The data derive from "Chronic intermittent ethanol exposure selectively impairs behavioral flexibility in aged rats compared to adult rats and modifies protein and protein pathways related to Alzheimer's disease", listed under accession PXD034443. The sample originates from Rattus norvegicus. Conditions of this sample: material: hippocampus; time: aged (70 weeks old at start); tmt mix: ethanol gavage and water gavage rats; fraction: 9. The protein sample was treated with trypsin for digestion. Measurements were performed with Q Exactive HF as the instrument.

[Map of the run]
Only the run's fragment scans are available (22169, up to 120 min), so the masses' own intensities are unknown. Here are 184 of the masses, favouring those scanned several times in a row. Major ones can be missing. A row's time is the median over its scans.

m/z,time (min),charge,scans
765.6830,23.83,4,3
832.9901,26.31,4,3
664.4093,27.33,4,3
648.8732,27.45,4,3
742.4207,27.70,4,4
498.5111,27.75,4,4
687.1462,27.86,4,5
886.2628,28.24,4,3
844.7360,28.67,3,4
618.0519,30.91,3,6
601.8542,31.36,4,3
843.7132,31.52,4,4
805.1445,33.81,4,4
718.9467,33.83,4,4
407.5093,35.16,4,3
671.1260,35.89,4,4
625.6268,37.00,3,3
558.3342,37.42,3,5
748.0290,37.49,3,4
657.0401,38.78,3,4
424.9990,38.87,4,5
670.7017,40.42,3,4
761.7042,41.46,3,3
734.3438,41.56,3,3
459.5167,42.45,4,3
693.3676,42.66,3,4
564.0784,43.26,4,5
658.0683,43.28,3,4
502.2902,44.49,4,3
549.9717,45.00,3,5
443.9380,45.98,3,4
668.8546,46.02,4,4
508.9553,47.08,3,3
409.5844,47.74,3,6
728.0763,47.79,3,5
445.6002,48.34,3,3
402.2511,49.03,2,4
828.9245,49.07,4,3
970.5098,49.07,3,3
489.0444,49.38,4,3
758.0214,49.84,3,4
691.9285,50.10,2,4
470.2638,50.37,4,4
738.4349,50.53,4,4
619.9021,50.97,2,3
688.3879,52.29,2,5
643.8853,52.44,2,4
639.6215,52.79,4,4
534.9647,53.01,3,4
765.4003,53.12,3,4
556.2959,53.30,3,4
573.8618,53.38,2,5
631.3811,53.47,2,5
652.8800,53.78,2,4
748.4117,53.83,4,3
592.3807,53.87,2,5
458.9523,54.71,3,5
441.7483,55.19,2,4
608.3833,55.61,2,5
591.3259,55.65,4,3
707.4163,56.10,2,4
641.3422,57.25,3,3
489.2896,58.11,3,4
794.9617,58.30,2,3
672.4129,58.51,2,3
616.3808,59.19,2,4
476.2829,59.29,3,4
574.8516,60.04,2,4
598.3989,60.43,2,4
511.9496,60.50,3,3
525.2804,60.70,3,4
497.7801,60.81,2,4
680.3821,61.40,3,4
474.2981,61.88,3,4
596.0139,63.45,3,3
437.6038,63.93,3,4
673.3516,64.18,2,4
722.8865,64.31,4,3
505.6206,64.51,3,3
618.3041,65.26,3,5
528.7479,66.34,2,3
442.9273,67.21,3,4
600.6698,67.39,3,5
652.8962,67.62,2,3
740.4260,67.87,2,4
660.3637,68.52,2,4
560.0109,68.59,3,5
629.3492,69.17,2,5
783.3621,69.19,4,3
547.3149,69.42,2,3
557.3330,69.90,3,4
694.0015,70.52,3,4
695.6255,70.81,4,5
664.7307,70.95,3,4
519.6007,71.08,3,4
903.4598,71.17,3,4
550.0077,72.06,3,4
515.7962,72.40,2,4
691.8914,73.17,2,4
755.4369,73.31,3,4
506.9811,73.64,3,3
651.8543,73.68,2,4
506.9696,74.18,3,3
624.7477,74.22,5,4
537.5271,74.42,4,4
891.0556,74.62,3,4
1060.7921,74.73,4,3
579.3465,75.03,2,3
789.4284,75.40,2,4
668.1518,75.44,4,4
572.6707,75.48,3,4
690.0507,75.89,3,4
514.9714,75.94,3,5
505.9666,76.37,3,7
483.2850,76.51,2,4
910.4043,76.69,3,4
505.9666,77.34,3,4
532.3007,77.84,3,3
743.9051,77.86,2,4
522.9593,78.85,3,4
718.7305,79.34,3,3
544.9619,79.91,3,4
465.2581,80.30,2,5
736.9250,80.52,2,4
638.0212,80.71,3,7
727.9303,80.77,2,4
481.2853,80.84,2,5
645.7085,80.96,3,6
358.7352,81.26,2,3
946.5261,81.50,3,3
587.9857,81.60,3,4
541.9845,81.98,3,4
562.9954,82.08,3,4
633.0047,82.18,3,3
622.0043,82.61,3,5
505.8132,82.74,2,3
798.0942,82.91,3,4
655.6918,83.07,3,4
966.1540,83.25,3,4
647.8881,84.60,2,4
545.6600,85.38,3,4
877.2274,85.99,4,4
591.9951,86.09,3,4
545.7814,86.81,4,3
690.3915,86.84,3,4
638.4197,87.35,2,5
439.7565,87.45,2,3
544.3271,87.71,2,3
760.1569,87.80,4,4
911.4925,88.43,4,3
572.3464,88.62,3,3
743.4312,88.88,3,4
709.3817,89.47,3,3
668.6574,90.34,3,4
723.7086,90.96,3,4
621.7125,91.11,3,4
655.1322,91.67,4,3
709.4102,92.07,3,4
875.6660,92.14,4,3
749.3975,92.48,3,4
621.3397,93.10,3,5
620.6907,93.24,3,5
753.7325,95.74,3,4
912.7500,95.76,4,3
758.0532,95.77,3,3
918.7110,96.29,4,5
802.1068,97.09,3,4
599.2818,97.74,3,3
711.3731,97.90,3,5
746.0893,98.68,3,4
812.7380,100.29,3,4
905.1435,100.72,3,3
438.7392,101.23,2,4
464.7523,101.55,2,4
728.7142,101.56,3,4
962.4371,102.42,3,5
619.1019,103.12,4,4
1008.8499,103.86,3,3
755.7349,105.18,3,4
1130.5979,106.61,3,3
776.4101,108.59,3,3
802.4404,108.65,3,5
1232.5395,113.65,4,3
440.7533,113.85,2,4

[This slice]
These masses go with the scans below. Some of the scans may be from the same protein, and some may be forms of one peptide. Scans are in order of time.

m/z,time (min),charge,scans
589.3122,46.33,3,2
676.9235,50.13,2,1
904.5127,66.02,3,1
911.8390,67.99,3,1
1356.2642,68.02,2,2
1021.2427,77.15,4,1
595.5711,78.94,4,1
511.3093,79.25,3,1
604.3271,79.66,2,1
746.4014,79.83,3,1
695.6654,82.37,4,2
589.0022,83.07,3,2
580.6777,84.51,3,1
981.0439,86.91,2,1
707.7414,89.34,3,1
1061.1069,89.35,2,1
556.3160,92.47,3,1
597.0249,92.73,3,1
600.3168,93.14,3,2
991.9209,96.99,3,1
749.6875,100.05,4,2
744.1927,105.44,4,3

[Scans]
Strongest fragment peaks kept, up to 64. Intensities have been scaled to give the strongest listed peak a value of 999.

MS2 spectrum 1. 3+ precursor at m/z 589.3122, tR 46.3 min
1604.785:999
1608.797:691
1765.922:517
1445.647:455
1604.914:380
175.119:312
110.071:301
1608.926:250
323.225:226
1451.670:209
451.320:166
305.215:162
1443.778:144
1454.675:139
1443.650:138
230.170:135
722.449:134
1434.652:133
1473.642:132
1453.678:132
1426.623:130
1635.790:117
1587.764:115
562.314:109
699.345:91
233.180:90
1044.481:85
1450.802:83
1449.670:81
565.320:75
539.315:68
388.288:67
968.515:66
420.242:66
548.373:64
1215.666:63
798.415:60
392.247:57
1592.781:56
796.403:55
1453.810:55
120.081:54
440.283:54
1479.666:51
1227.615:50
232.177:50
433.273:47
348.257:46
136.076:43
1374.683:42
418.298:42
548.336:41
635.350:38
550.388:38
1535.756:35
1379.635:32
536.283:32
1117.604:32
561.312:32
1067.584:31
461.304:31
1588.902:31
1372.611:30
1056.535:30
Interpretation: [TMTpro]-SFC[Carbamidomethyl]VMDK[TMTpro]DR
Probability: 0.85
Other contenders: none in contention
Source protein: RAS guanyl-releasing protein 1 (Rasgrp1, Q9R1K8)
Identified fragments: 120.081 = immonium F; 175.119 = y1; 305.215 = intact tag; 392.247 = b1; 539.315 = b2; 699.345 = b3; 722.449 = y3; 796.403 = b8 2+; 798.415 = b4; 968.515 = y5; 1044.481 = b6; 1067.584 = y6; 1227.615 = y7; 1374.683 = y8; 1765.922 = parent

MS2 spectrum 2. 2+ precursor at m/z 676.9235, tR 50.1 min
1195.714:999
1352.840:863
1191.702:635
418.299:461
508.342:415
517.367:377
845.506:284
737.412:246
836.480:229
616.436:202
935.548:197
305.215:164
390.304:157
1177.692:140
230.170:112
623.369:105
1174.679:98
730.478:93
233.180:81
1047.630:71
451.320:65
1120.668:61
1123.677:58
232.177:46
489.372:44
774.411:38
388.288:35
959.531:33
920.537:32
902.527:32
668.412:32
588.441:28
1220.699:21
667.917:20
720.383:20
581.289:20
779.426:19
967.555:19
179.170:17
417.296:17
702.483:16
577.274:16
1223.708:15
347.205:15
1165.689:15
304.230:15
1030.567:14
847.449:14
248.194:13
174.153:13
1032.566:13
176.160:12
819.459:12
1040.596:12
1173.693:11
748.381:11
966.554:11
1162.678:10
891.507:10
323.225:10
Interpretation: [TMTpro]-LVVNDGK[TMTpro]
Probability: 0.99
Other contenders: none in contention
Source protein: Histidine triad nucleotide binding protein 2 (Hint2, D4AB01)
Identified fragments: 305.215 = intact tag; 390.304 = a1; 418.299 = b1; 451.320 = y1; 489.372 = a2; 508.342 = y2; 517.367 = b2; 588.441 = a3; 616.436 = b3; 623.369 = y3; 667.917 = parent-H2O 2+; 668.412 = parent-NH3 2+; 702.483 = a4; 720.383 = y4-NH3; 730.478 = b4; 737.412 = y4; 819.459 = y5-NH3; 836.480 = y5; 845.506 = b5; 902.527 = b6; 935.548 = y6; 1352.840 = parent

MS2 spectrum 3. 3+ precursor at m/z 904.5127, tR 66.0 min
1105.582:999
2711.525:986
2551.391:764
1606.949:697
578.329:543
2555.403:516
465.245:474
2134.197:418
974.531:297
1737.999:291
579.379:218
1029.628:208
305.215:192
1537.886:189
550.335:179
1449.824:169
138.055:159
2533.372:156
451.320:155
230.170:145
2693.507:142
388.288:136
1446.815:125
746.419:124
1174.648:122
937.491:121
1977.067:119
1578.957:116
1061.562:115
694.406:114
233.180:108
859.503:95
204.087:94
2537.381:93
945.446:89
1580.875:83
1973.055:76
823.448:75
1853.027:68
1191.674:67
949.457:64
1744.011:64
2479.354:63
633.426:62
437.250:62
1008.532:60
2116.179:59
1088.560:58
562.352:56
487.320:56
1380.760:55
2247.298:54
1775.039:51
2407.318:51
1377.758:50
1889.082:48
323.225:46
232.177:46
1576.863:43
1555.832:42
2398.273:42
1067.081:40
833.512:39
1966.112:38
Interpretation: [TMTpro]-C[Carbamidomethyl]IPALDSLK[TMTpro]PANEDQK[TMTpro]
Probability: 0.99
Other contenders: none in contention
Source protein: 60 kDa heat shock protein, mitochondrial (Hspd1, P63039)
Identified fragments: 305.215 = intact tag; 437.250 = a1; 451.320 = y1; 465.245 = b1; 550.335 = a2; 562.352 = y2-NH3; 578.329 = b2; 579.379 = y2; 633.426 = int SLK[TMTpro]; 694.406 = y3; 746.419 = b4; 823.448 = y4; 859.503 = b5; 937.491 = y5; 974.531 = b6; 1008.532 = y6; 1061.562 = b7; 1067.081 = b14 2+; 1088.560 = y7-NH3; 1105.582 = y7; 1174.648 = b8; 1537.886 = y8; 1578.957 = a9; 1606.949 = b9; 1737.999 = y10; 1775.039 = b11; 1853.027 = y11; 1889.082 = b12; 1966.112 = y12; 2116.179 = y14-H2O; 2134.197 = y14; 2247.298 = y15; 2711.525 = parent

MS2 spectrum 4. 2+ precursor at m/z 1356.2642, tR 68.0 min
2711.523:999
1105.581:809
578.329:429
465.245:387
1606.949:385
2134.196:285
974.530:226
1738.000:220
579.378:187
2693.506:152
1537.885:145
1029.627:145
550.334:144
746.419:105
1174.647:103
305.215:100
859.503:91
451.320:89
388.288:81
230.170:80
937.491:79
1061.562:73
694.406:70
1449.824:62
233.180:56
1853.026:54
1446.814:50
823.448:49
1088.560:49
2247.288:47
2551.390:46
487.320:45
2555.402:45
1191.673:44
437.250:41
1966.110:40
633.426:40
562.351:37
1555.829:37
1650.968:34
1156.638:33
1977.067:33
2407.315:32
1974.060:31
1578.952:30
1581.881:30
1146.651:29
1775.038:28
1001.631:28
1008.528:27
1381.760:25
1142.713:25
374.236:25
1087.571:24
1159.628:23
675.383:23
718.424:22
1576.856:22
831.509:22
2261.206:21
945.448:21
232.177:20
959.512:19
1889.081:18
Same neutral mass as scan 3, in a different charge state, but 2 min later. Shared peaks include that scan's y6, y7, y8, y10, y11, y12, y14 and y15.
Interpretation: [TMTpro]-C[Carbamidomethyl]IPALDSLK[TMTpro]PANEDQK[TMTpro]
Probability: 0.99
Other contenders: none in contention
Source protein: 60 kDa heat shock protein, mitochondrial (Hspd1, P63039)
Identified fragments: 305.215 = intact tag; 437.250 = a1; 451.320 = y1; 465.245 = b1; 550.334 = a2; 562.351 = y2-NH3; 578.329 = b2; 579.378 = y2; 633.426 = int SLK[TMTpro]; 675.383 = b3; 694.406 = y3; 718.424 = a4; 746.419 = b4; 823.448 = y4; 831.509 = a5; 859.503 = b5; 937.491 = y5; 974.530 = b6; 1008.528 = y6; 1061.562 = b7; 1087.571 = y7-H2O; 1088.560 = y7-NH3; 1105.581 = y7; 1146.651 = a8; 1156.638 = b8-H2O; 1174.647 = b8; 1537.885 = y8; 1578.952 = a9; 1606.949 = b9; 1650.968 = y9; 1738.000 = y10; 1775.038 = b11; 1853.026 = y11; 1889.081 = b12; 1966.110 = y12; 2134.196 = y14; 2247.288 = y15; 2261.206 = b15; 2711.523 = parent

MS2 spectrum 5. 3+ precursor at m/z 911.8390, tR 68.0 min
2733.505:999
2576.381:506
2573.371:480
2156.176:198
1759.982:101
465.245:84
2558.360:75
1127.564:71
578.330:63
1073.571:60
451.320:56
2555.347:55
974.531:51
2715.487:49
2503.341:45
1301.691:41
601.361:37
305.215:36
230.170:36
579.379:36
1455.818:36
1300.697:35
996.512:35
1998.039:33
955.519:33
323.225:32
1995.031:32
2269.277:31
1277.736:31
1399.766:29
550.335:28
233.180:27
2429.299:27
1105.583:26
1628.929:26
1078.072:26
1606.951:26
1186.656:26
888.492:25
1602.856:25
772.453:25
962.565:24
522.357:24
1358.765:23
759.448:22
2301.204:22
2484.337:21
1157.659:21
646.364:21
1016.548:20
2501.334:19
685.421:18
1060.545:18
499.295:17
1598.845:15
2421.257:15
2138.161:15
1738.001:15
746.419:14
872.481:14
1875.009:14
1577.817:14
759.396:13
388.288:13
Relative to scan 3, this peptide measures about 21.98 Da heavier. The peaks in common include that scan's b1, b2, b4, b6, b9, y1 and y2. Shifted by that mass, divided by the ion's charge: that scan's b14 2+ to 1078.072, y7 to 1127.564, y10 to 1759.982, y11 to 1875.009, y14 to 2156.176.
Interpretation: [TMTpro]-C[Carbamidomethyl]IPALDSLK[TMTpro]PANEDQK[TMTpro], carrying a sodium ion in place of a proton (+21.982 Da) at an undetermined site
Probability: 0.90
Other contenders: none in contention
Source protein: 60 kDa heat shock protein, mitochondrial (Hspd1, P63039)
Identified fragments: 305.215 = intact tag; 451.320 = y1; 465.245 = b1; 550.335 = a2; 578.330 = b2; 579.379 = y2; 746.419 = b4; 974.531 = b6; 1078.072 = b14 2+; 1127.564 = y7; 1606.951 = b9; 1759.982 = y10; 1875.009 = y11; 2138.161 = y14-H2O; 2156.176 = y14; 2269.277 = y15; 2733.505 = parent

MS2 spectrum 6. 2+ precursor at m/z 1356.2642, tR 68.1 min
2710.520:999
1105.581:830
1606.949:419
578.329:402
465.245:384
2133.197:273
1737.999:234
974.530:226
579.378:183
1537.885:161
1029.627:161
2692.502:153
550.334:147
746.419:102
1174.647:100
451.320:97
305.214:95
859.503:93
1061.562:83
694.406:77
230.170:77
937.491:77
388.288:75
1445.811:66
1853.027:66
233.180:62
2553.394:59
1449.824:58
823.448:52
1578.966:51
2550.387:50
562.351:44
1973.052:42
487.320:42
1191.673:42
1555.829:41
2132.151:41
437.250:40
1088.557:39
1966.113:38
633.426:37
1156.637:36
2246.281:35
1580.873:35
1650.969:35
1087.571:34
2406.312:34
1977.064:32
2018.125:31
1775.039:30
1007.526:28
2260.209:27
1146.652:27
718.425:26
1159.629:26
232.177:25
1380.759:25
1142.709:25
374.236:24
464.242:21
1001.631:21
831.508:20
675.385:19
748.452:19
The same precursor as scan 4 and at about the same time. The peaks in common include scan 4's y4, y5, y7, y8, y9, y10, y11 and y12.
Interpretation: [TMTpro]-C[Carbamidomethyl]IPALDSLK[TMTpro]PANEDQK[TMTpro]
Probability: 0.99
Other contenders: none in contention
Source protein: 60 kDa heat shock protein, mitochondrial (Hspd1, P63039)
Identified fragments: 305.214 = intact tag; 437.250 = a1; 451.320 = y1; 465.245 = b1; 550.334 = a2; 562.351 = y2-NH3; 578.329 = b2; 579.378 = y2; 633.426 = int SLK[TMTpro]; 675.385 = b3; 694.406 = y3; 718.425 = a4; 746.419 = b4; 748.452 = int DSLK[TMTpro]; 823.448 = y4; 831.508 = a5; 859.503 = b5; 937.491 = y5; 974.530 = b6; 1061.562 = b7; 1087.571 = y7-H2O; 1088.557 = y7-NH3; 1105.581 = y7; 1146.652 = a8; 1156.637 = b8-H2O; 1174.647 = b8; 1537.885 = y8; 1606.949 = b9; 1650.969 = y9; 1737.999 = y10; 1775.039 = b11; 1853.027 = y11; 1966.113 = y12; 2018.125 = b13

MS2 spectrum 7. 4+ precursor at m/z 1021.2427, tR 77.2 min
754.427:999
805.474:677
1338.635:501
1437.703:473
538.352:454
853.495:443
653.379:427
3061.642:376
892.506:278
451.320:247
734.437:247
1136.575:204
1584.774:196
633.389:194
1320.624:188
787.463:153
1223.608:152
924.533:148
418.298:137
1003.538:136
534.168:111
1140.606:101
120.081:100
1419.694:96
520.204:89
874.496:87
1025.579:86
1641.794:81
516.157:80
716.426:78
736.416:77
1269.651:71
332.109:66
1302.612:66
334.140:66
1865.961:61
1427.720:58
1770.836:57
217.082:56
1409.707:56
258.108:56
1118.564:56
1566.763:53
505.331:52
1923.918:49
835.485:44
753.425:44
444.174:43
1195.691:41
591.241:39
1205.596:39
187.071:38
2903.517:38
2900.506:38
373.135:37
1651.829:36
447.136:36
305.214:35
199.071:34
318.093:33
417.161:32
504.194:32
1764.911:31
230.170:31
Interpretation: [TMTpro]-LSQTASEDSDVFGEADAIQNNGTSAEDTAVTDSK[TMTpro]
Probability: 0.99
Other contenders: none in contention
Source protein: Myelin basic protein (Mbp, A0A8L2QCF0)
Identified fragments: 120.081 = immonium F; 187.071 = int GE; 199.071 = int SE-H2O; 217.082 = int SE; 258.108 = int GEA; 305.214 = intact tag; 318.093 = int DSD; 332.109 = int SED; 334.140 = int FGE; 373.135 = int GEAD; 417.161 = int DSDV; 418.298 = b1; 447.136 = int EDSD; 451.320 = y1; 505.331 = b2; 538.352 = y2; 633.389 = b3; 653.379 = y3; 716.426 = b4-H2O; 734.437 = b4; 736.416 = y4-H2O; 754.427 = y4; 787.463 = b5-H2O; 805.474 = b5; 835.485 = y5-H2O; 853.495 = y5; 874.496 = b6-H2O; 892.506 = b6; 924.533 = y6; 1003.538 = b7-H2O; 1025.579 = y7; 1118.564 = b8-H2O; 1136.575 = b8; 1140.606 = y8; 1205.596 = b9-H2O; 1223.608 = b9; 1269.651 = y9; 1320.624 = b10-H2O; 1338.635 = b10; 1409.707 = y11-H2O; 1419.694 = b11-H2O; 1427.720 = y11; 1437.703 = b11; 1566.763 = b12-H2O; 1584.774 = b12; 1641.794 = b13; 1770.836 = b14; 1923.918 = y16-H2O

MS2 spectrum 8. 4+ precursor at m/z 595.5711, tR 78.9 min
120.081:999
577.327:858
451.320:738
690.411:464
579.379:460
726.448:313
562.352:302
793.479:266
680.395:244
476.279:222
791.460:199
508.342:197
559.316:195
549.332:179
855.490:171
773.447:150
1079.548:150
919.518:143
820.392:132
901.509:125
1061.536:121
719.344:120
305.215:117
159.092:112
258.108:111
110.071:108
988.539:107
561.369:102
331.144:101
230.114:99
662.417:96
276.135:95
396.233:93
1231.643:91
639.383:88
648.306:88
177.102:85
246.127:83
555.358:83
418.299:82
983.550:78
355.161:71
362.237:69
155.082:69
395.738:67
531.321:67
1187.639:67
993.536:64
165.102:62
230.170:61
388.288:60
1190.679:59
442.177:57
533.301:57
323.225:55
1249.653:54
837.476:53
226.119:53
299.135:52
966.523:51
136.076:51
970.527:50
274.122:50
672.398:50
Interpretation: [TMTpro]-GNTLTQC[Carbamidomethyl]LGFQEFQK[TMTpro]
Probability: 0.99
Other contenders: none in contention
Source protein: Spectrin beta chain (LOC314251, A6HCB4)
Identified fragments: 120.081 = immonium F; 230.114 = int TQ; 246.127 = int C[Carbamidomethyl]L-CO; 258.108 = int QE; 274.122 = int C[Carbamidomethyl]L; 276.135 = int FQ; 305.215 = intact tag; 331.144 = int C[Carbamidomethyl]LG; 362.237 = b1; 451.320 = y1; 476.279 = b2; 549.332 = a3; 559.316 = b3-H2O; 561.369 = y2-H2O; 562.352 = y2-NH3; 577.327 = b3; 579.379 = y2; 662.417 = a4; 672.398 = b4-H2O; 690.411 = b4; 726.448 = y3; 773.447 = b5-H2O; 791.460 = b5; 837.476 = y4-H2O; 855.490 = y4; 901.509 = b6-H2O; 919.518 = b6; 966.523 = y5-NH3; 983.550 = y5; 1061.536 = b7-H2O; 1079.548 = b7; 1187.639 = y7; 1231.643 = b9-H2O; 1249.653 = b9

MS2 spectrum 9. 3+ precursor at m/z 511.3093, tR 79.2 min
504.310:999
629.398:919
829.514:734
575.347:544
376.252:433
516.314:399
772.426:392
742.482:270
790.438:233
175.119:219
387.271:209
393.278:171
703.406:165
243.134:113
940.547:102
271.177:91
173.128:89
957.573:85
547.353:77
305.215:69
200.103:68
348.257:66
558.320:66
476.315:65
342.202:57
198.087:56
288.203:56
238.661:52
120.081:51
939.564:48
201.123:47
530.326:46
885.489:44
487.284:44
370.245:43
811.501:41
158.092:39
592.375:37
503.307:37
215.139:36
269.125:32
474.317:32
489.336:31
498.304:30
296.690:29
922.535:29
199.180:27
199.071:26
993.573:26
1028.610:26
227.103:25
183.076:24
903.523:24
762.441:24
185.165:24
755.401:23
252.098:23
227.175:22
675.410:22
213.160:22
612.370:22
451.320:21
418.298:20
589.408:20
Interpretation: [TMTpro]-AQAQSILEVLR
Probability: 0.99
Other contenders: none in contention
Source protein: Zinc finger ZZ-type and EF-hand domain containing 1 (Zzef1, D3ZG78)
Identified fragments: 158.092 = y1-NH3; 173.128 = int SI-CO; 175.119 = y1; 185.165 = int VL-CO; 199.180 = int IL-CO; 200.103 = int QA; 201.123 = int SI; 213.160 = int VL; 215.139 = int LE-CO; 227.175 = int IL; 243.134 = int LE; 271.177 = y2-NH3; 288.203 = y2; 305.215 = intact tag; 342.202 = int LEV; 348.257 = a1; 370.245 = y3-NH3; 376.252 = b1; 387.271 = y3; 476.315 = a2; 487.284 = b2-NH3; 498.304 = y4-H2O; 504.310 = b2; 516.314 = y4; 547.353 = a3; 558.320 = b3-NH3; 575.347 = b3; 612.370 = y5-NH3; 629.398 = y5; 675.410 = a4; 703.406 = b4; 742.482 = y6; 762.441 = a5; 772.426 = b5-H2O; 790.438 = b5; 811.501 = y7-H2O; 829.514 = y7; 903.523 = b6; 939.564 = y8-H2O; 940.547 = y8-NH3; 957.573 = y8; 1028.610 = y9

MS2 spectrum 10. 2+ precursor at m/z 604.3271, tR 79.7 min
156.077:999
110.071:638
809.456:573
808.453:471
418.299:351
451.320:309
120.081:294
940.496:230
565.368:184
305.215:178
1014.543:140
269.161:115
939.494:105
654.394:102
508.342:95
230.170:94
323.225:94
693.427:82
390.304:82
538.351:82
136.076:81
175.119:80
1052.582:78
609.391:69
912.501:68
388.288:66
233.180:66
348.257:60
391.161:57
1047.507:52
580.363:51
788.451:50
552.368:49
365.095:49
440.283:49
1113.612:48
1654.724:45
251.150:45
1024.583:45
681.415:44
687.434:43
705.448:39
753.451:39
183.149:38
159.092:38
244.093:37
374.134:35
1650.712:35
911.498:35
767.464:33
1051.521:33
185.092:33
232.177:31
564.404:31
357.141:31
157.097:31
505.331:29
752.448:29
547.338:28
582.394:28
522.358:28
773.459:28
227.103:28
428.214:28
Interpretation: [TMTpro]-LFQDMLH
Probability: 0.98
Other contenders: none in contention
Source protein: Spectrin beta chain (LOC314251, A6HCB4)
Identified fragments: 110.071 = immonium H; 120.081 = immonium F; 156.077 = y1; 244.093 = int QD; 251.150 = y2-H2O; 269.161 = y2; 305.215 = intact tag; 390.304 = a1; 391.161 = int FQD; 418.299 = b1; 565.368 = b2; 693.427 = b3; 808.453 = b4; 911.498 = a5; 939.494 = b5; 1024.583 = a6; 1052.582 = b6

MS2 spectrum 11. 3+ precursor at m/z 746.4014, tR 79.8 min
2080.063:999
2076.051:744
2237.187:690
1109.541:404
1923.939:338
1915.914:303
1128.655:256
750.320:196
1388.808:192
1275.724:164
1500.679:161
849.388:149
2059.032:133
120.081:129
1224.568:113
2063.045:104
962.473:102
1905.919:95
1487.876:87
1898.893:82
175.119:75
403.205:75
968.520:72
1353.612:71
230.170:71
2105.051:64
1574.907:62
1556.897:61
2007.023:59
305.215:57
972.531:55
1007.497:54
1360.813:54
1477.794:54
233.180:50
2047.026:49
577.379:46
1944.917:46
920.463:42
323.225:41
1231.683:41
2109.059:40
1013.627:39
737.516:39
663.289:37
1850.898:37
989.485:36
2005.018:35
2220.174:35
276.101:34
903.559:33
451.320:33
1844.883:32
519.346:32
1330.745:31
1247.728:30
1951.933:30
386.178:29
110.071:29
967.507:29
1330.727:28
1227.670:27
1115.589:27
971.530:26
Interpretation: [TMTpro]-K[TMTpro]FEDFLVSMENNR
Probability: 0.99
Other contenders: none in contention
Source protein: Spectrin beta chain (LOC314251, A6HCB4)
Identified fragments: 120.081 = immonium F; 175.119 = y1; 305.215 = intact tag; 386.178 = y3-NH3; 403.205 = y3; 663.289 = y5; 737.516 = b1; 750.320 = y6; 849.388 = y7; 962.473 = y8; 1013.627 = b3; 1109.541 = y9; 1128.655 = b4; 1224.568 = y10; 1247.728 = a5; 1275.724 = b5; 1353.612 = y11; 1360.813 = a6; 1388.808 = b6; 1487.876 = b7; 1500.679 = y12; 1556.897 = b8-H2O; 1574.907 = b8; 2237.187 = parent

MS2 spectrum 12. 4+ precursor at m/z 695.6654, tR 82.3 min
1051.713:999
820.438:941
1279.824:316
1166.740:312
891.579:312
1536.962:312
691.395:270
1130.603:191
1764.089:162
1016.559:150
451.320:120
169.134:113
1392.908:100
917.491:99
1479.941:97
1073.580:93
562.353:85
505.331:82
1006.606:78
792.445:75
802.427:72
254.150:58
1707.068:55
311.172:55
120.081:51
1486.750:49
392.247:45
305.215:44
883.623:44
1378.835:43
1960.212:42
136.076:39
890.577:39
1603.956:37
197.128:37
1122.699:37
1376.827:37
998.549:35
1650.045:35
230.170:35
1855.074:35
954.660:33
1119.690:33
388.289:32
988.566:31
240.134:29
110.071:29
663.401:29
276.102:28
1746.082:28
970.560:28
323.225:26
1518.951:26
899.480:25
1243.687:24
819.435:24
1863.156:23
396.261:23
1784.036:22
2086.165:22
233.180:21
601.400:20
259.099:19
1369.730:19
Interpretation: [TMTpro]-SLGEEPVGGLGSLLDPAK[TMTpro]K[TMTpro]
Probability: 0.99
Other contenders: none in contention
Source protein: SH3 and multiple ankyrin repeat domains protein 3 (Shank3, Q9JLU4)
Identified fragments: 169.134 = int PV-CO; 197.128 = int PV; 254.150 = int PVG; 305.215 = intact tag; 311.172 = int PVGG; 392.247 = b1; 451.320 = y1; 505.331 = b2; 562.353 = b3; 601.400 = int PAK[TMTpro]; 663.401 = a4; 691.395 = b4; 792.445 = a5; 802.427 = b5-H2O; 820.438 = b5; 883.623 = y2; 899.480 = b6-H2O; 917.491 = b6; 954.660 = y3; 988.566 = a7; 998.549 = b7-H2O; 1016.559 = b7; 1051.713 = y4; 1073.580 = b8; 1130.603 = b9; 1166.740 = y5; 1243.687 = b10; 1279.824 = y6; 1369.730 = b12-H2O; 1392.908 = y7; 1479.941 = y8; 1518.951 = y9-H2O; 1536.962 = y9; 1650.045 = y10; 1707.068 = y11; 1746.082 = y12-H2O; 1764.089 = y12; 1863.156 = y13; 1960.212 = y14

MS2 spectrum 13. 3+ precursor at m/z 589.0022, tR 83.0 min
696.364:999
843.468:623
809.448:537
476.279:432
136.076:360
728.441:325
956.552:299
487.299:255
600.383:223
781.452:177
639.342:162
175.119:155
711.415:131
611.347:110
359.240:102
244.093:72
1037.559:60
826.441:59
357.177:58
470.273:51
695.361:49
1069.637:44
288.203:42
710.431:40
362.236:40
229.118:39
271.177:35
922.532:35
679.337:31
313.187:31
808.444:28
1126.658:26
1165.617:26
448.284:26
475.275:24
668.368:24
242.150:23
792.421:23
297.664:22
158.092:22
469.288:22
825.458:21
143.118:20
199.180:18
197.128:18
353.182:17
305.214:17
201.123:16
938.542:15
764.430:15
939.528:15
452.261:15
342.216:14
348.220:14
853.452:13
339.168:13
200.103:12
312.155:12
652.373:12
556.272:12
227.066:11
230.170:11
Interpretation: [TMTpro]-GNYGLLDQIQALR
Probability: 0.99
Other contenders: none in contention
Source protein: Neuroligin-2 (Nlgn2, Q62888) (or a close relative)
Identified fragments: 136.076 = immonium Y; 158.092 = y1-NH3; 175.119 = y1; 200.103 = int QA; 201.123 = int LD-CO; 229.118 = int LD; 242.150 = int QI; 244.093 = int DQ; 271.177 = y2-NH3; 288.203 = y2; 305.214 = intact tag; 313.187 = int IQA; 342.216 = y3-NH3; 357.177 = int LDQ; 359.240 = y3; 362.236 = b1; 448.284 = a2; 469.288 = y4-H2O; 470.273 = y4-NH3; 476.279 = b2; 487.299 = y4; 600.383 = y5; 611.347 = a3; 639.342 = b3; 668.368 = a4; 679.337 = b4-NH3; 696.364 = b4; 711.415 = y6-NH3; 728.441 = y6; 781.452 = a5; 792.421 = b5-NH3; 809.448 = b5; 825.458 = y7-H2O; 826.441 = y7-NH3; 843.468 = y7; 922.532 = b6; 938.542 = y8-H2O; 939.528 = y8-NH3; 956.552 = y8; 1037.559 = b7; 1069.637 = y9; 1126.658 = y10; 1165.617 = b8

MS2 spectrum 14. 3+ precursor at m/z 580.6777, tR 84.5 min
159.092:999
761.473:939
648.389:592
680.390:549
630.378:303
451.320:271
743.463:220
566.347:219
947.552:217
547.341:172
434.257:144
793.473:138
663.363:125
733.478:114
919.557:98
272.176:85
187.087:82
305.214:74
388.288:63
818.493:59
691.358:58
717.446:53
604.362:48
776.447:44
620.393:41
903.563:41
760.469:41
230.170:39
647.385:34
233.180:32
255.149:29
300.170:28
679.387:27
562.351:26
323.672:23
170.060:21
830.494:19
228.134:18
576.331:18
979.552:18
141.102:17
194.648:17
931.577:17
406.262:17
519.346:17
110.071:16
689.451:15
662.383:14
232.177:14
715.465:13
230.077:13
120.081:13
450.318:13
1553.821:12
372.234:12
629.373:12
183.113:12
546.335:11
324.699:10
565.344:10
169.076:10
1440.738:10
Interpretation: [TMTpro]-ELTLWINDK[TMTpro]
Probability: 0.99
Other contenders: none in contention
Source protein: Spectrin beta chain (LOC314251, A6HCB4)
Identified fragments: 159.092 = immonium W; 228.134 = int IN; 230.077 = int ND; 272.176 = int LW-CO; 300.170 = int LW; 305.214 = intact tag; 406.262 = a1; 434.257 = b1; 451.320 = y1; 519.346 = a2; 547.341 = b2; 566.347 = y2; 620.393 = a3; 630.378 = b3-H2O; 648.389 = b3; 662.383 = y3-H2O; 663.363 = y3-NH3; 680.390 = y3; 733.478 = a4; 743.463 = b4-H2O; 761.473 = b4; 776.447 = y4-NH3; 793.473 = y4; 919.557 = a5; 947.552 = b5; 979.552 = y5

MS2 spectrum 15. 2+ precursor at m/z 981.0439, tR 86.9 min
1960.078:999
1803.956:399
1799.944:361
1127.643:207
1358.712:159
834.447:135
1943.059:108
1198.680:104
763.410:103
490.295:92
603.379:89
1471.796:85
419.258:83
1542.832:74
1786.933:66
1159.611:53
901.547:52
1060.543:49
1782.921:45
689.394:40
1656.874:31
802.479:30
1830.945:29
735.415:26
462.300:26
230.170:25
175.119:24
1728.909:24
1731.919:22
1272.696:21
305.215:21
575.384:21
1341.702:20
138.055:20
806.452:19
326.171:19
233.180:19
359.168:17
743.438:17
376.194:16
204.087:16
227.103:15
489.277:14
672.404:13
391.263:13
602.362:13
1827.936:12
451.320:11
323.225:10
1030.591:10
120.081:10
Interpretation: [TMTpro]-NALC[Carbamidomethyl]APEVISLINSR
Probability: 0.99
Other contenders: none in contention
Source protein: FAS-associated factor 2 (Faf2, Q5BK32)
Identified fragments: 175.119 = y1; 305.215 = intact tag; 326.171 = int PEV; 359.168 = y3-NH3; 376.194 = y3; 391.263 = a1; 419.258 = b1; 462.300 = a2; 489.277 = y4; 490.295 = b2; 575.384 = a3; 602.362 = y5; 603.379 = b3; 689.394 = y6; 735.415 = a4; 763.410 = b4; 802.479 = y7; 806.452 = a5; 834.447 = b5; 901.547 = y8; 1030.591 = y9; 1060.543 = b7; 1127.643 = y10; 1159.611 = b8; 1198.680 = y11; 1272.696 = b9; 1358.712 = y12; 1471.796 = y13; 1542.832 = y14

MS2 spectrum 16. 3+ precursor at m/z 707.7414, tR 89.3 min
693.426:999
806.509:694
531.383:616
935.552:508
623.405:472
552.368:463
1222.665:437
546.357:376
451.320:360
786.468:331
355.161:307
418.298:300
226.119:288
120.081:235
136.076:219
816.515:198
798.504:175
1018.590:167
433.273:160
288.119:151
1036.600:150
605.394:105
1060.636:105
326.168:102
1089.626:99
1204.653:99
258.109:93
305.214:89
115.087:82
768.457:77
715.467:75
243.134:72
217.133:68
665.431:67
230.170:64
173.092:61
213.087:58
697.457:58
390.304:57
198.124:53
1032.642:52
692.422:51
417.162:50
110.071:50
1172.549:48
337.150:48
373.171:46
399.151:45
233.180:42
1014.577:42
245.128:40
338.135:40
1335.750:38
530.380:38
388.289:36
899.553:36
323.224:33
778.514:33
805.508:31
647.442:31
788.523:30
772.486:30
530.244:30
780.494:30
Interpretation: [TMTpro]-QLFLETADLYATK[TMTpro]
Probability: 0.99
Other contenders: none in contention
Source protein: G protein-coupled receptor 89 (Predicted), isoform CRA_b (Gpr89b, A6K3A0)
Identified fragments: 120.081 = immonium F; 136.076 = immonium Y; 173.092 = int TA; 243.134 = int LE; 288.119 = int TAD; 305.214 = intact tag; 417.162 = int ETAD; 433.273 = b1; 451.320 = y1; 546.357 = b2; 552.368 = y2; 605.394 = y3-H2O; 623.405 = y3; 665.431 = a3; 693.426 = b3; 768.457 = y4-H2O; 778.514 = a4; 786.468 = y4; 806.509 = b4; 899.553 = y5; 935.552 = b5; 1014.577 = y6; 1018.590 = b6-H2O; 1036.600 = b6; 1089.626 = b7-H2O; 1204.653 = b8-H2O; 1222.665 = b8; 1335.750 = b9

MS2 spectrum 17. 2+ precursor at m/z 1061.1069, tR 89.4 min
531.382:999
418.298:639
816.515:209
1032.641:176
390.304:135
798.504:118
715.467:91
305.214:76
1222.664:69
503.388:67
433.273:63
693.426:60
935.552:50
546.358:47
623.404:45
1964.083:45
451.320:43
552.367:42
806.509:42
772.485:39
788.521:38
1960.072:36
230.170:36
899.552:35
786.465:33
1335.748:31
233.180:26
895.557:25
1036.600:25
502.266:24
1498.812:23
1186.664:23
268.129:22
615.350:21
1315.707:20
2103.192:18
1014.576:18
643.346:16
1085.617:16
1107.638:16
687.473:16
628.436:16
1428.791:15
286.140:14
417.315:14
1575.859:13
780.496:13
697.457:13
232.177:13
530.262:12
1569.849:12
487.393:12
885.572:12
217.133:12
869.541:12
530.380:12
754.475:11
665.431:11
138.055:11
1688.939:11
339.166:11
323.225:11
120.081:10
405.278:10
Same neutral mass as scan 16, in a different charge state and at about the same time. Shared peaks include that scan's b8, b9, y1, y2, y3, y4, y5 and y6.
Interpretation: [TMTpro]-QLFLETADLYATK[TMTpro]
Probability: 0.99
Other contenders: none in contention
Source protein: G protein-coupled receptor 89 (Predicted), isoform CRA_b (Gpr89b, A6K3A0)
Identified fragments: 120.081 = immonium F; 305.214 = intact tag; 405.278 = a1; 433.273 = b1; 451.320 = y1; 546.358 = b2; 552.367 = y2; 623.404 = y3; 665.431 = a3; 693.426 = b3; 786.465 = y4; 806.509 = b4; 899.552 = y5; 935.552 = b5; 1014.576 = y6; 1036.600 = b6; 1085.617 = y7; 1107.638 = b7; 1186.664 = y8; 1222.664 = b8; 1315.707 = y9; 1335.748 = b9; 1428.791 = y10; 1498.812 = b10; 1569.849 = b11; 1575.859 = y11; 1688.939 = y12

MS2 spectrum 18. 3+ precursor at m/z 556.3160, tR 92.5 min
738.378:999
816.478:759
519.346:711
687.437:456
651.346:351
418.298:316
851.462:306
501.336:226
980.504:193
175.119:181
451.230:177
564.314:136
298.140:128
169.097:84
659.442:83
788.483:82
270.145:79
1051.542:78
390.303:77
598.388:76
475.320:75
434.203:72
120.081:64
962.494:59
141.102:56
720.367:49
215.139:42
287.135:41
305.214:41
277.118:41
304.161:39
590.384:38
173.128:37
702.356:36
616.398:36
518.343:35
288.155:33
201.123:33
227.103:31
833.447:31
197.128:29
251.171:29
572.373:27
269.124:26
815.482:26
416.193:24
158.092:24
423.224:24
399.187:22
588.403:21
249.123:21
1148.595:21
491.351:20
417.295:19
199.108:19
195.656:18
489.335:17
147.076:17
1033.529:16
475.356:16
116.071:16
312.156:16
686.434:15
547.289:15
Interpretation: [TMTpro]-ITPAEISSLFER
Probability: 0.99
Other contenders: none in contention
Source protein: SH3 and multiple ankyrin repeat domains protein 3 (Shank3, Q9JLU4)
Identified fragments: 120.081 = immonium F; 141.102 = int PA-CO; 158.092 = y1-NH3; 169.097 = int PA; 173.128 = int IS-CO; 175.119 = y1; 199.108 = int TP; 201.123 = int IS; 249.123 = int FE-CO; 270.145 = int TPA; 277.118 = int FE; 287.135 = y2-NH3; 288.155 = int ISS; 298.140 = int PAE; 304.161 = y2; 305.214 = intact tag; 390.303 = a1; 399.187 = int TPAE; 418.298 = b1; 434.203 = y3-NH3; 451.230 = y3; 491.351 = a2; 501.336 = b2-H2O; 519.346 = b2; 547.289 = y4-NH3; 564.314 = y4; 588.403 = a3; 598.388 = b3-H2O; 616.398 = b3; 651.346 = y5; 659.442 = a4; 687.437 = b4; 720.367 = y6-H2O; 738.378 = y6; 788.483 = a5; 816.478 = b5; 833.447 = y7-H2O; 851.462 = y7; 962.494 = y8-H2O; 980.504 = y8; 1033.529 = y9-H2O; 1051.542 = y9; 1148.595 = y10

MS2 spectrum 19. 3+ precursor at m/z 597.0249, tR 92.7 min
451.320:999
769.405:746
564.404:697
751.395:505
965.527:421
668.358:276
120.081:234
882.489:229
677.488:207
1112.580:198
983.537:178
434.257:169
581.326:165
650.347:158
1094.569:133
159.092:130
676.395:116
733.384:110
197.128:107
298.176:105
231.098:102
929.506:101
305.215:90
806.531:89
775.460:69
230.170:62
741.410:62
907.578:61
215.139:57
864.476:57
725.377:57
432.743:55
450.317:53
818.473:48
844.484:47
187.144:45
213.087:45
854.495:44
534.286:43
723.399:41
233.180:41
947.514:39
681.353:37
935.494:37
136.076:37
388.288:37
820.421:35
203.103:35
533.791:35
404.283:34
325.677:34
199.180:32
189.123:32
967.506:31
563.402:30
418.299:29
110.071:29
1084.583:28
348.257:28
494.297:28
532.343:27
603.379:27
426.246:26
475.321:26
Interpretation: [TMTpro]-EFSTLTELLK[TMTpro]
Probability: 0.99
Other contenders: none in contention
Source protein: Zinc finger ZZ-type and EF-hand domain containing 1 (Zzef1, D3ZG78)
Identified fragments: 120.081 = immonium F; 187.144 = int TL-CO; 197.128 = int TL-H2O; 203.103 = int TE-CO; 213.087 = int TE-H2O; 215.139 = int TL; 231.098 = int TE; 305.215 = intact tag; 434.257 = b1; 451.320 = y1; 564.404 = y2; 581.326 = b2; 650.347 = b3-H2O; 668.358 = b3; 677.488 = y3; 741.410 = a4; 751.395 = b4-H2O; 769.405 = b4; 806.531 = y4; 854.495 = a5; 864.476 = b5-H2O; 882.489 = b5; 907.578 = y5; 965.527 = b6-H2O; 983.537 = b6; 1084.583 = a7; 1094.569 = b7-H2O; 1112.580 = b7

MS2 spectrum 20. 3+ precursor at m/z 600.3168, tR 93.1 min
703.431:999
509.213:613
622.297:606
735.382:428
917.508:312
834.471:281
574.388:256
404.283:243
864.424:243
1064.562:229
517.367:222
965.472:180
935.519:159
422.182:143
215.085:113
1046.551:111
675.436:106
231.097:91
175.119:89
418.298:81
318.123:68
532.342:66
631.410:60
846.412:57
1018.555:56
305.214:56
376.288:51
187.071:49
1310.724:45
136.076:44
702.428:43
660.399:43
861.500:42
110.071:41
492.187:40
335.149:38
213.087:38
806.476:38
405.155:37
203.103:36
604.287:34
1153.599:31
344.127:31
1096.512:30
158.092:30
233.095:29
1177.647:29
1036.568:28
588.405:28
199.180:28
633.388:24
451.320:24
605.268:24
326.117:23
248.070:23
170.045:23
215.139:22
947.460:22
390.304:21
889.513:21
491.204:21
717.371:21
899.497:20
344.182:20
Interpretation: [TMTpro]-VLGEMTELLSSC[Carbamidomethyl]R
Probability: 0.99
Other contenders: none in contention
Source protein: RAS guanyl-releasing protein 1 (Rasgrp1, Q9R1K8)
Identified fragments: 158.092 = y1-NH3; 175.119 = y1; 187.071 = int GE; 203.103 = int TE-CO; 213.087 = int TE-H2O; 215.085 = int MT-H2O; 231.097 = int TE; 233.095 = int MT; 248.070 = int SC[Carbamidomethyl]; 305.214 = intact tag; 318.123 = y2-NH3; 335.149 = y2; 344.182 = int TEL; 376.288 = a1; 404.283 = b1; 405.155 = y3-NH3; 422.182 = y3; 491.204 = y4-H2O; 492.187 = y4-NH3; 509.213 = y4; 517.367 = b2; 574.388 = b3; 604.287 = y5-H2O; 605.268 = y5-NH3; 622.297 = y5; 675.436 = a4; 703.431 = b4; 717.371 = y6-H2O; 735.382 = y6; 806.476 = a5; 834.471 = b5; 846.412 = y7-H2O; 864.424 = y7; 917.508 = b6-H2O; 935.519 = b6; 947.460 = y8-H2O; 965.472 = y8; 1036.568 = a7; 1046.551 = b7-H2O; 1064.562 = b7; 1096.512 = y9; 1177.647 = b8

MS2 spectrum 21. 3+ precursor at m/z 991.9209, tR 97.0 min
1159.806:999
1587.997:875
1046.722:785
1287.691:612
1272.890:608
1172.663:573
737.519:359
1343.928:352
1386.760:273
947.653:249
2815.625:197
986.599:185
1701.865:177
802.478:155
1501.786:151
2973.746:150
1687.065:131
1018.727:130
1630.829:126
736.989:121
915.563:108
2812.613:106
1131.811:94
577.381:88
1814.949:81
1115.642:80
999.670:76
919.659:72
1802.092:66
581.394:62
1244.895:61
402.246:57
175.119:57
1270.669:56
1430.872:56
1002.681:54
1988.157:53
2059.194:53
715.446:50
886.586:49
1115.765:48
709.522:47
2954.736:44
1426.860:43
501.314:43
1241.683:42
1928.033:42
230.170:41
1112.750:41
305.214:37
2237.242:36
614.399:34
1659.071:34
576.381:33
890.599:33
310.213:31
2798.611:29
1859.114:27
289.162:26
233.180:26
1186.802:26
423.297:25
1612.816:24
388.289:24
Interpretation: [TMTpro]-K[TMTpro]PLVIIAEDVDGEALSTLVLNR
Probability: 0.99
Other contenders: none in contention
Source protein: 60 kDa heat shock protein, mitochondrial (Hspd1, P63039)
Identified fragments: 175.119 = y1; 289.162 = y2; 305.214 = intact tag; 310.213 = int PLV; 402.246 = y3; 423.297 = int PLVI; 501.314 = y4; 614.399 = y5; 709.522 = a1; 715.446 = y6; 736.989 = b8 2+; 737.519 = b1; 802.478 = y7; 915.563 = y8; 919.659 = a3; 947.653 = b3; 986.599 = y9; 1018.727 = a4; 1046.722 = b4; 1115.642 = y10; 1131.811 = a5; 1159.806 = b5; 1172.663 = y11; 1244.895 = a6; 1270.669 = y12-NH3; 1272.890 = b6; 1287.691 = y12; 1343.928 = b7; 1386.760 = y13; 1501.786 = y14; 1587.997 = b9; 1612.816 = y15-H2O; 1630.829 = y15; 1659.071 = a10; 1687.065 = b10; 1701.865 = y16; 1802.092 = b11; 1814.949 = y17; 1859.114 = b12; 1928.033 = y18; 1988.157 = b13; 2059.194 = b14; 2237.242 = y21; 2973.746 = parent

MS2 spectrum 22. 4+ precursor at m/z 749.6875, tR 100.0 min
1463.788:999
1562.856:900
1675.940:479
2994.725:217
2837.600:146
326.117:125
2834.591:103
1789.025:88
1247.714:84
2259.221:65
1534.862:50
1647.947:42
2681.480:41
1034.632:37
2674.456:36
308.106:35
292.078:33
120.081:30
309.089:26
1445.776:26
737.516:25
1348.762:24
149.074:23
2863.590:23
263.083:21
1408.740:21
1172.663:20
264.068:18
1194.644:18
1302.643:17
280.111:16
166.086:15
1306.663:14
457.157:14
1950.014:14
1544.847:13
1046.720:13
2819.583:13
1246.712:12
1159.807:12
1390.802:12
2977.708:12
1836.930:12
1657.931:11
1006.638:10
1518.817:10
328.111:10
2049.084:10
Interpretation: [TMTpro]-K[TMTpro]PLVIIAEDVDGEALSTLVLNR with a sodium ion in place of a proton (+21.982 Da) (unlocalised)
Probability: 0.40
Other contenders: none in contention
Source protein: 60 kDa heat shock protein, mitochondrial (Hspd1, P63039), if the peptide is right
Identified fragments: 737.516 = b1; 1046.720 = b4; 1159.807 = b5; 1172.663 = y11; 1836.930 = y17; 1950.014 = y18; 2049.084 = y19; 2259.221 = y21

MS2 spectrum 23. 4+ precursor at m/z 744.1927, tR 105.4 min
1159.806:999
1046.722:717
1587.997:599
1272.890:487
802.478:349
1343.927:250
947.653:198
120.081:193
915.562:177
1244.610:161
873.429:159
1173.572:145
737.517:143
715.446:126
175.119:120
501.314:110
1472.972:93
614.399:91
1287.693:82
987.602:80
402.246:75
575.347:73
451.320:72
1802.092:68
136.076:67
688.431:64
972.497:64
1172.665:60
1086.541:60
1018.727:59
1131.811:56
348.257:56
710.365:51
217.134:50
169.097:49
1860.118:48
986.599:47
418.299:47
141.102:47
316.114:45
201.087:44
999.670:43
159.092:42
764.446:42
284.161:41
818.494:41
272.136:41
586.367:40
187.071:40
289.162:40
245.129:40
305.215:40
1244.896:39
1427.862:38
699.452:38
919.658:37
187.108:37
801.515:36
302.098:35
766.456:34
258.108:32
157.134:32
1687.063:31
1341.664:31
The same neutral mass as scan 21, in a different charge state, but 8 min later. Shared peaks include that scan's y4, y5, y6, y7, y8, y9, y11 and y12.
Interpretation: [TMTpro]-K[TMTpro]PLVIIAEDVDGEALSTLVLNR
Probability: 0.99
Other contenders: none in contention
Source protein: 60 kDa heat shock protein, mitochondrial (Hspd1, P63039)
Identified fragments: 175.119 = y1; 187.071 = int GE; 201.087 = int AE; 258.108 = int GEA; 272.136 = y2-NH3; 289.162 = y2; 302.098 = int DGE; 305.215 = intact tag; 316.114 = int AED; 402.246 = y3; 501.314 = y4; 614.399 = y5; 715.446 = y6; 737.517 = b1; 802.478 = y7; 915.562 = y8; 919.658 = a3; 947.653 = b3; 986.599 = y9; 1018.727 = a4; 1046.722 = b4; 1131.811 = a5; 1159.806 = b5; 1172.665 = y11; 1244.896 = a6; 1272.890 = b6; 1287.693 = y12; 1343.927 = b7; 1472.972 = b8; 1587.997 = b9; 1687.063 = b10; 1802.092 = b11

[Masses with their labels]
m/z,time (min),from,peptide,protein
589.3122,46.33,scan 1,[TMTpro]-SFC[Carbamidomethyl]VMDK[TMTpro]DR,Rasgrp1
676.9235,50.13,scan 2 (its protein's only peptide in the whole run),[TMTpro]-LVVNDGK[TMTpro],Hint2 (rests on one peptide)
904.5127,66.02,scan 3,[TMTpro]-C[Carbamidomethyl]IPALDSLK[TMTpro]PANEDQK[TMTpro],Hspd1
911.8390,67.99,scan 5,[TMTpro]-C[Carbamidomethyl]IPALDSLK[TMTpro]PANEDQK[TMTpro] + a sodium ion in place of a proton (+21.982 Da) (site open),Hspd1
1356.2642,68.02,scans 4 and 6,[TMTpro]-C[Carbamidomethyl]IPALDSLK[TMTpro]PANEDQK[TMTpro],Hspd1
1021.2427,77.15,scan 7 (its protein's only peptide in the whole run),[TMTpro]-LSQTASEDSDVFGEADAIQNNGTSAEDTAVTDSK[TMTpro],Mbp (rests on one peptide)
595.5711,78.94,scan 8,[TMTpro]-GNTLTQC[Carbamidomethyl]LGFQEFQK[TMTpro],Spectrin beta chain (A6HCB4)
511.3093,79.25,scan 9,[TMTpro]-AQAQSILEVLR,Zzef1
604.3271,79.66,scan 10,[TMTpro]-LFQDMLH,Spectrin beta chain (A6HCB4)
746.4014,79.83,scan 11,[TMTpro]-K[TMTpro]FEDFLVSMENNR,Spectrin beta chain (A6HCB4)
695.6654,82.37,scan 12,[TMTpro]-SLGEEPVGGLGSLLDPAK[TMTpro]K[TMTpro],Shank3
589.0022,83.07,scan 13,[TMTpro]-GNYGLLDQIQALR,Nlgn2 (or a close relative)
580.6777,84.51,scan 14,[TMTpro]-ELTLWINDK[TMTpro],Spectrin beta chain (A6HCB4)
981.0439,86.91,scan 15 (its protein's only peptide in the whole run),[TMTpro]-NALC[Carbamidomethyl]APEVISLINSR,Faf2 (rests on one peptide)
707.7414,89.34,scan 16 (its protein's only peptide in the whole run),[TMTpro]-QLFLETADLYATK[TMTpro],Gpr89b (rests on one peptide)
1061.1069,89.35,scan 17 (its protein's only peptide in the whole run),[TMTpro]-QLFLETADLYATK[TMTpro],Gpr89b (rests on one peptide)
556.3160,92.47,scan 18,[TMTpro]-ITPAEISSLFER,Shank3
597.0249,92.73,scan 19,[TMTpro]-EFSTLTELLK[TMTpro],Zzef1
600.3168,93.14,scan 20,[TMTpro]-VLGEMTELLSSC[Carbamidomethyl]R,Rasgrp1
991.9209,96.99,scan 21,[TMTpro]-K[TMTpro]PLVIIAEDVDGEALSTLVLNR,Hspd1
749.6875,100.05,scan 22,"[TMTpro]-K[TMTpro]PLVIIAEDVDGEALSTLVLNR plus a sodium ion in place of a proton (+21.982 Da), site not determined (only a guess)","Hspd1, if the peptide is right"
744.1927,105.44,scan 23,[TMTpro]-K[TMTpro]PLVIIAEDVDGEALSTLVLNR,Hspd1

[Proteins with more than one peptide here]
- Scans 1 and 20: 2 peptides of RAS guanyl-releasing protein 1 (Rasgrp1, Q9R1K8). These scans cover residues 323-335 and 505-513 of its 795 residues.
- Scans 3, 4, 5, 6, 21 and 23: 2 peptides of 60 kDa heat shock protein, mitochondrial (Hspd1, P63039). These scans cover residues 269-290 and 447-462 of its 573 residues. Scan 22 may belong here too.
- Scans 8, 10, 11 and 14: 4 peptides of Spectrin beta chain (LOC314251, A6HCB4). These scans cover residues 533-539, 1161-1175, 1209-1221 and 1285-1293 of its 2347 residues.
- Scans 9 and 19: 2 peptides of Zinc finger ZZ-type and EF-hand domain containing 1 (Zzef1, D3ZG78). These scans cover residues 1057-1066 and 1581-1591 of its 2965 residues.
- Scans 12 and 18: 2 peptides of SH3 and multiple ankyrin repeat domains protein 3 (Shank3, Q9JLU4). These scans cover residues 748-759 and 1511-1529 of its 1740 residues.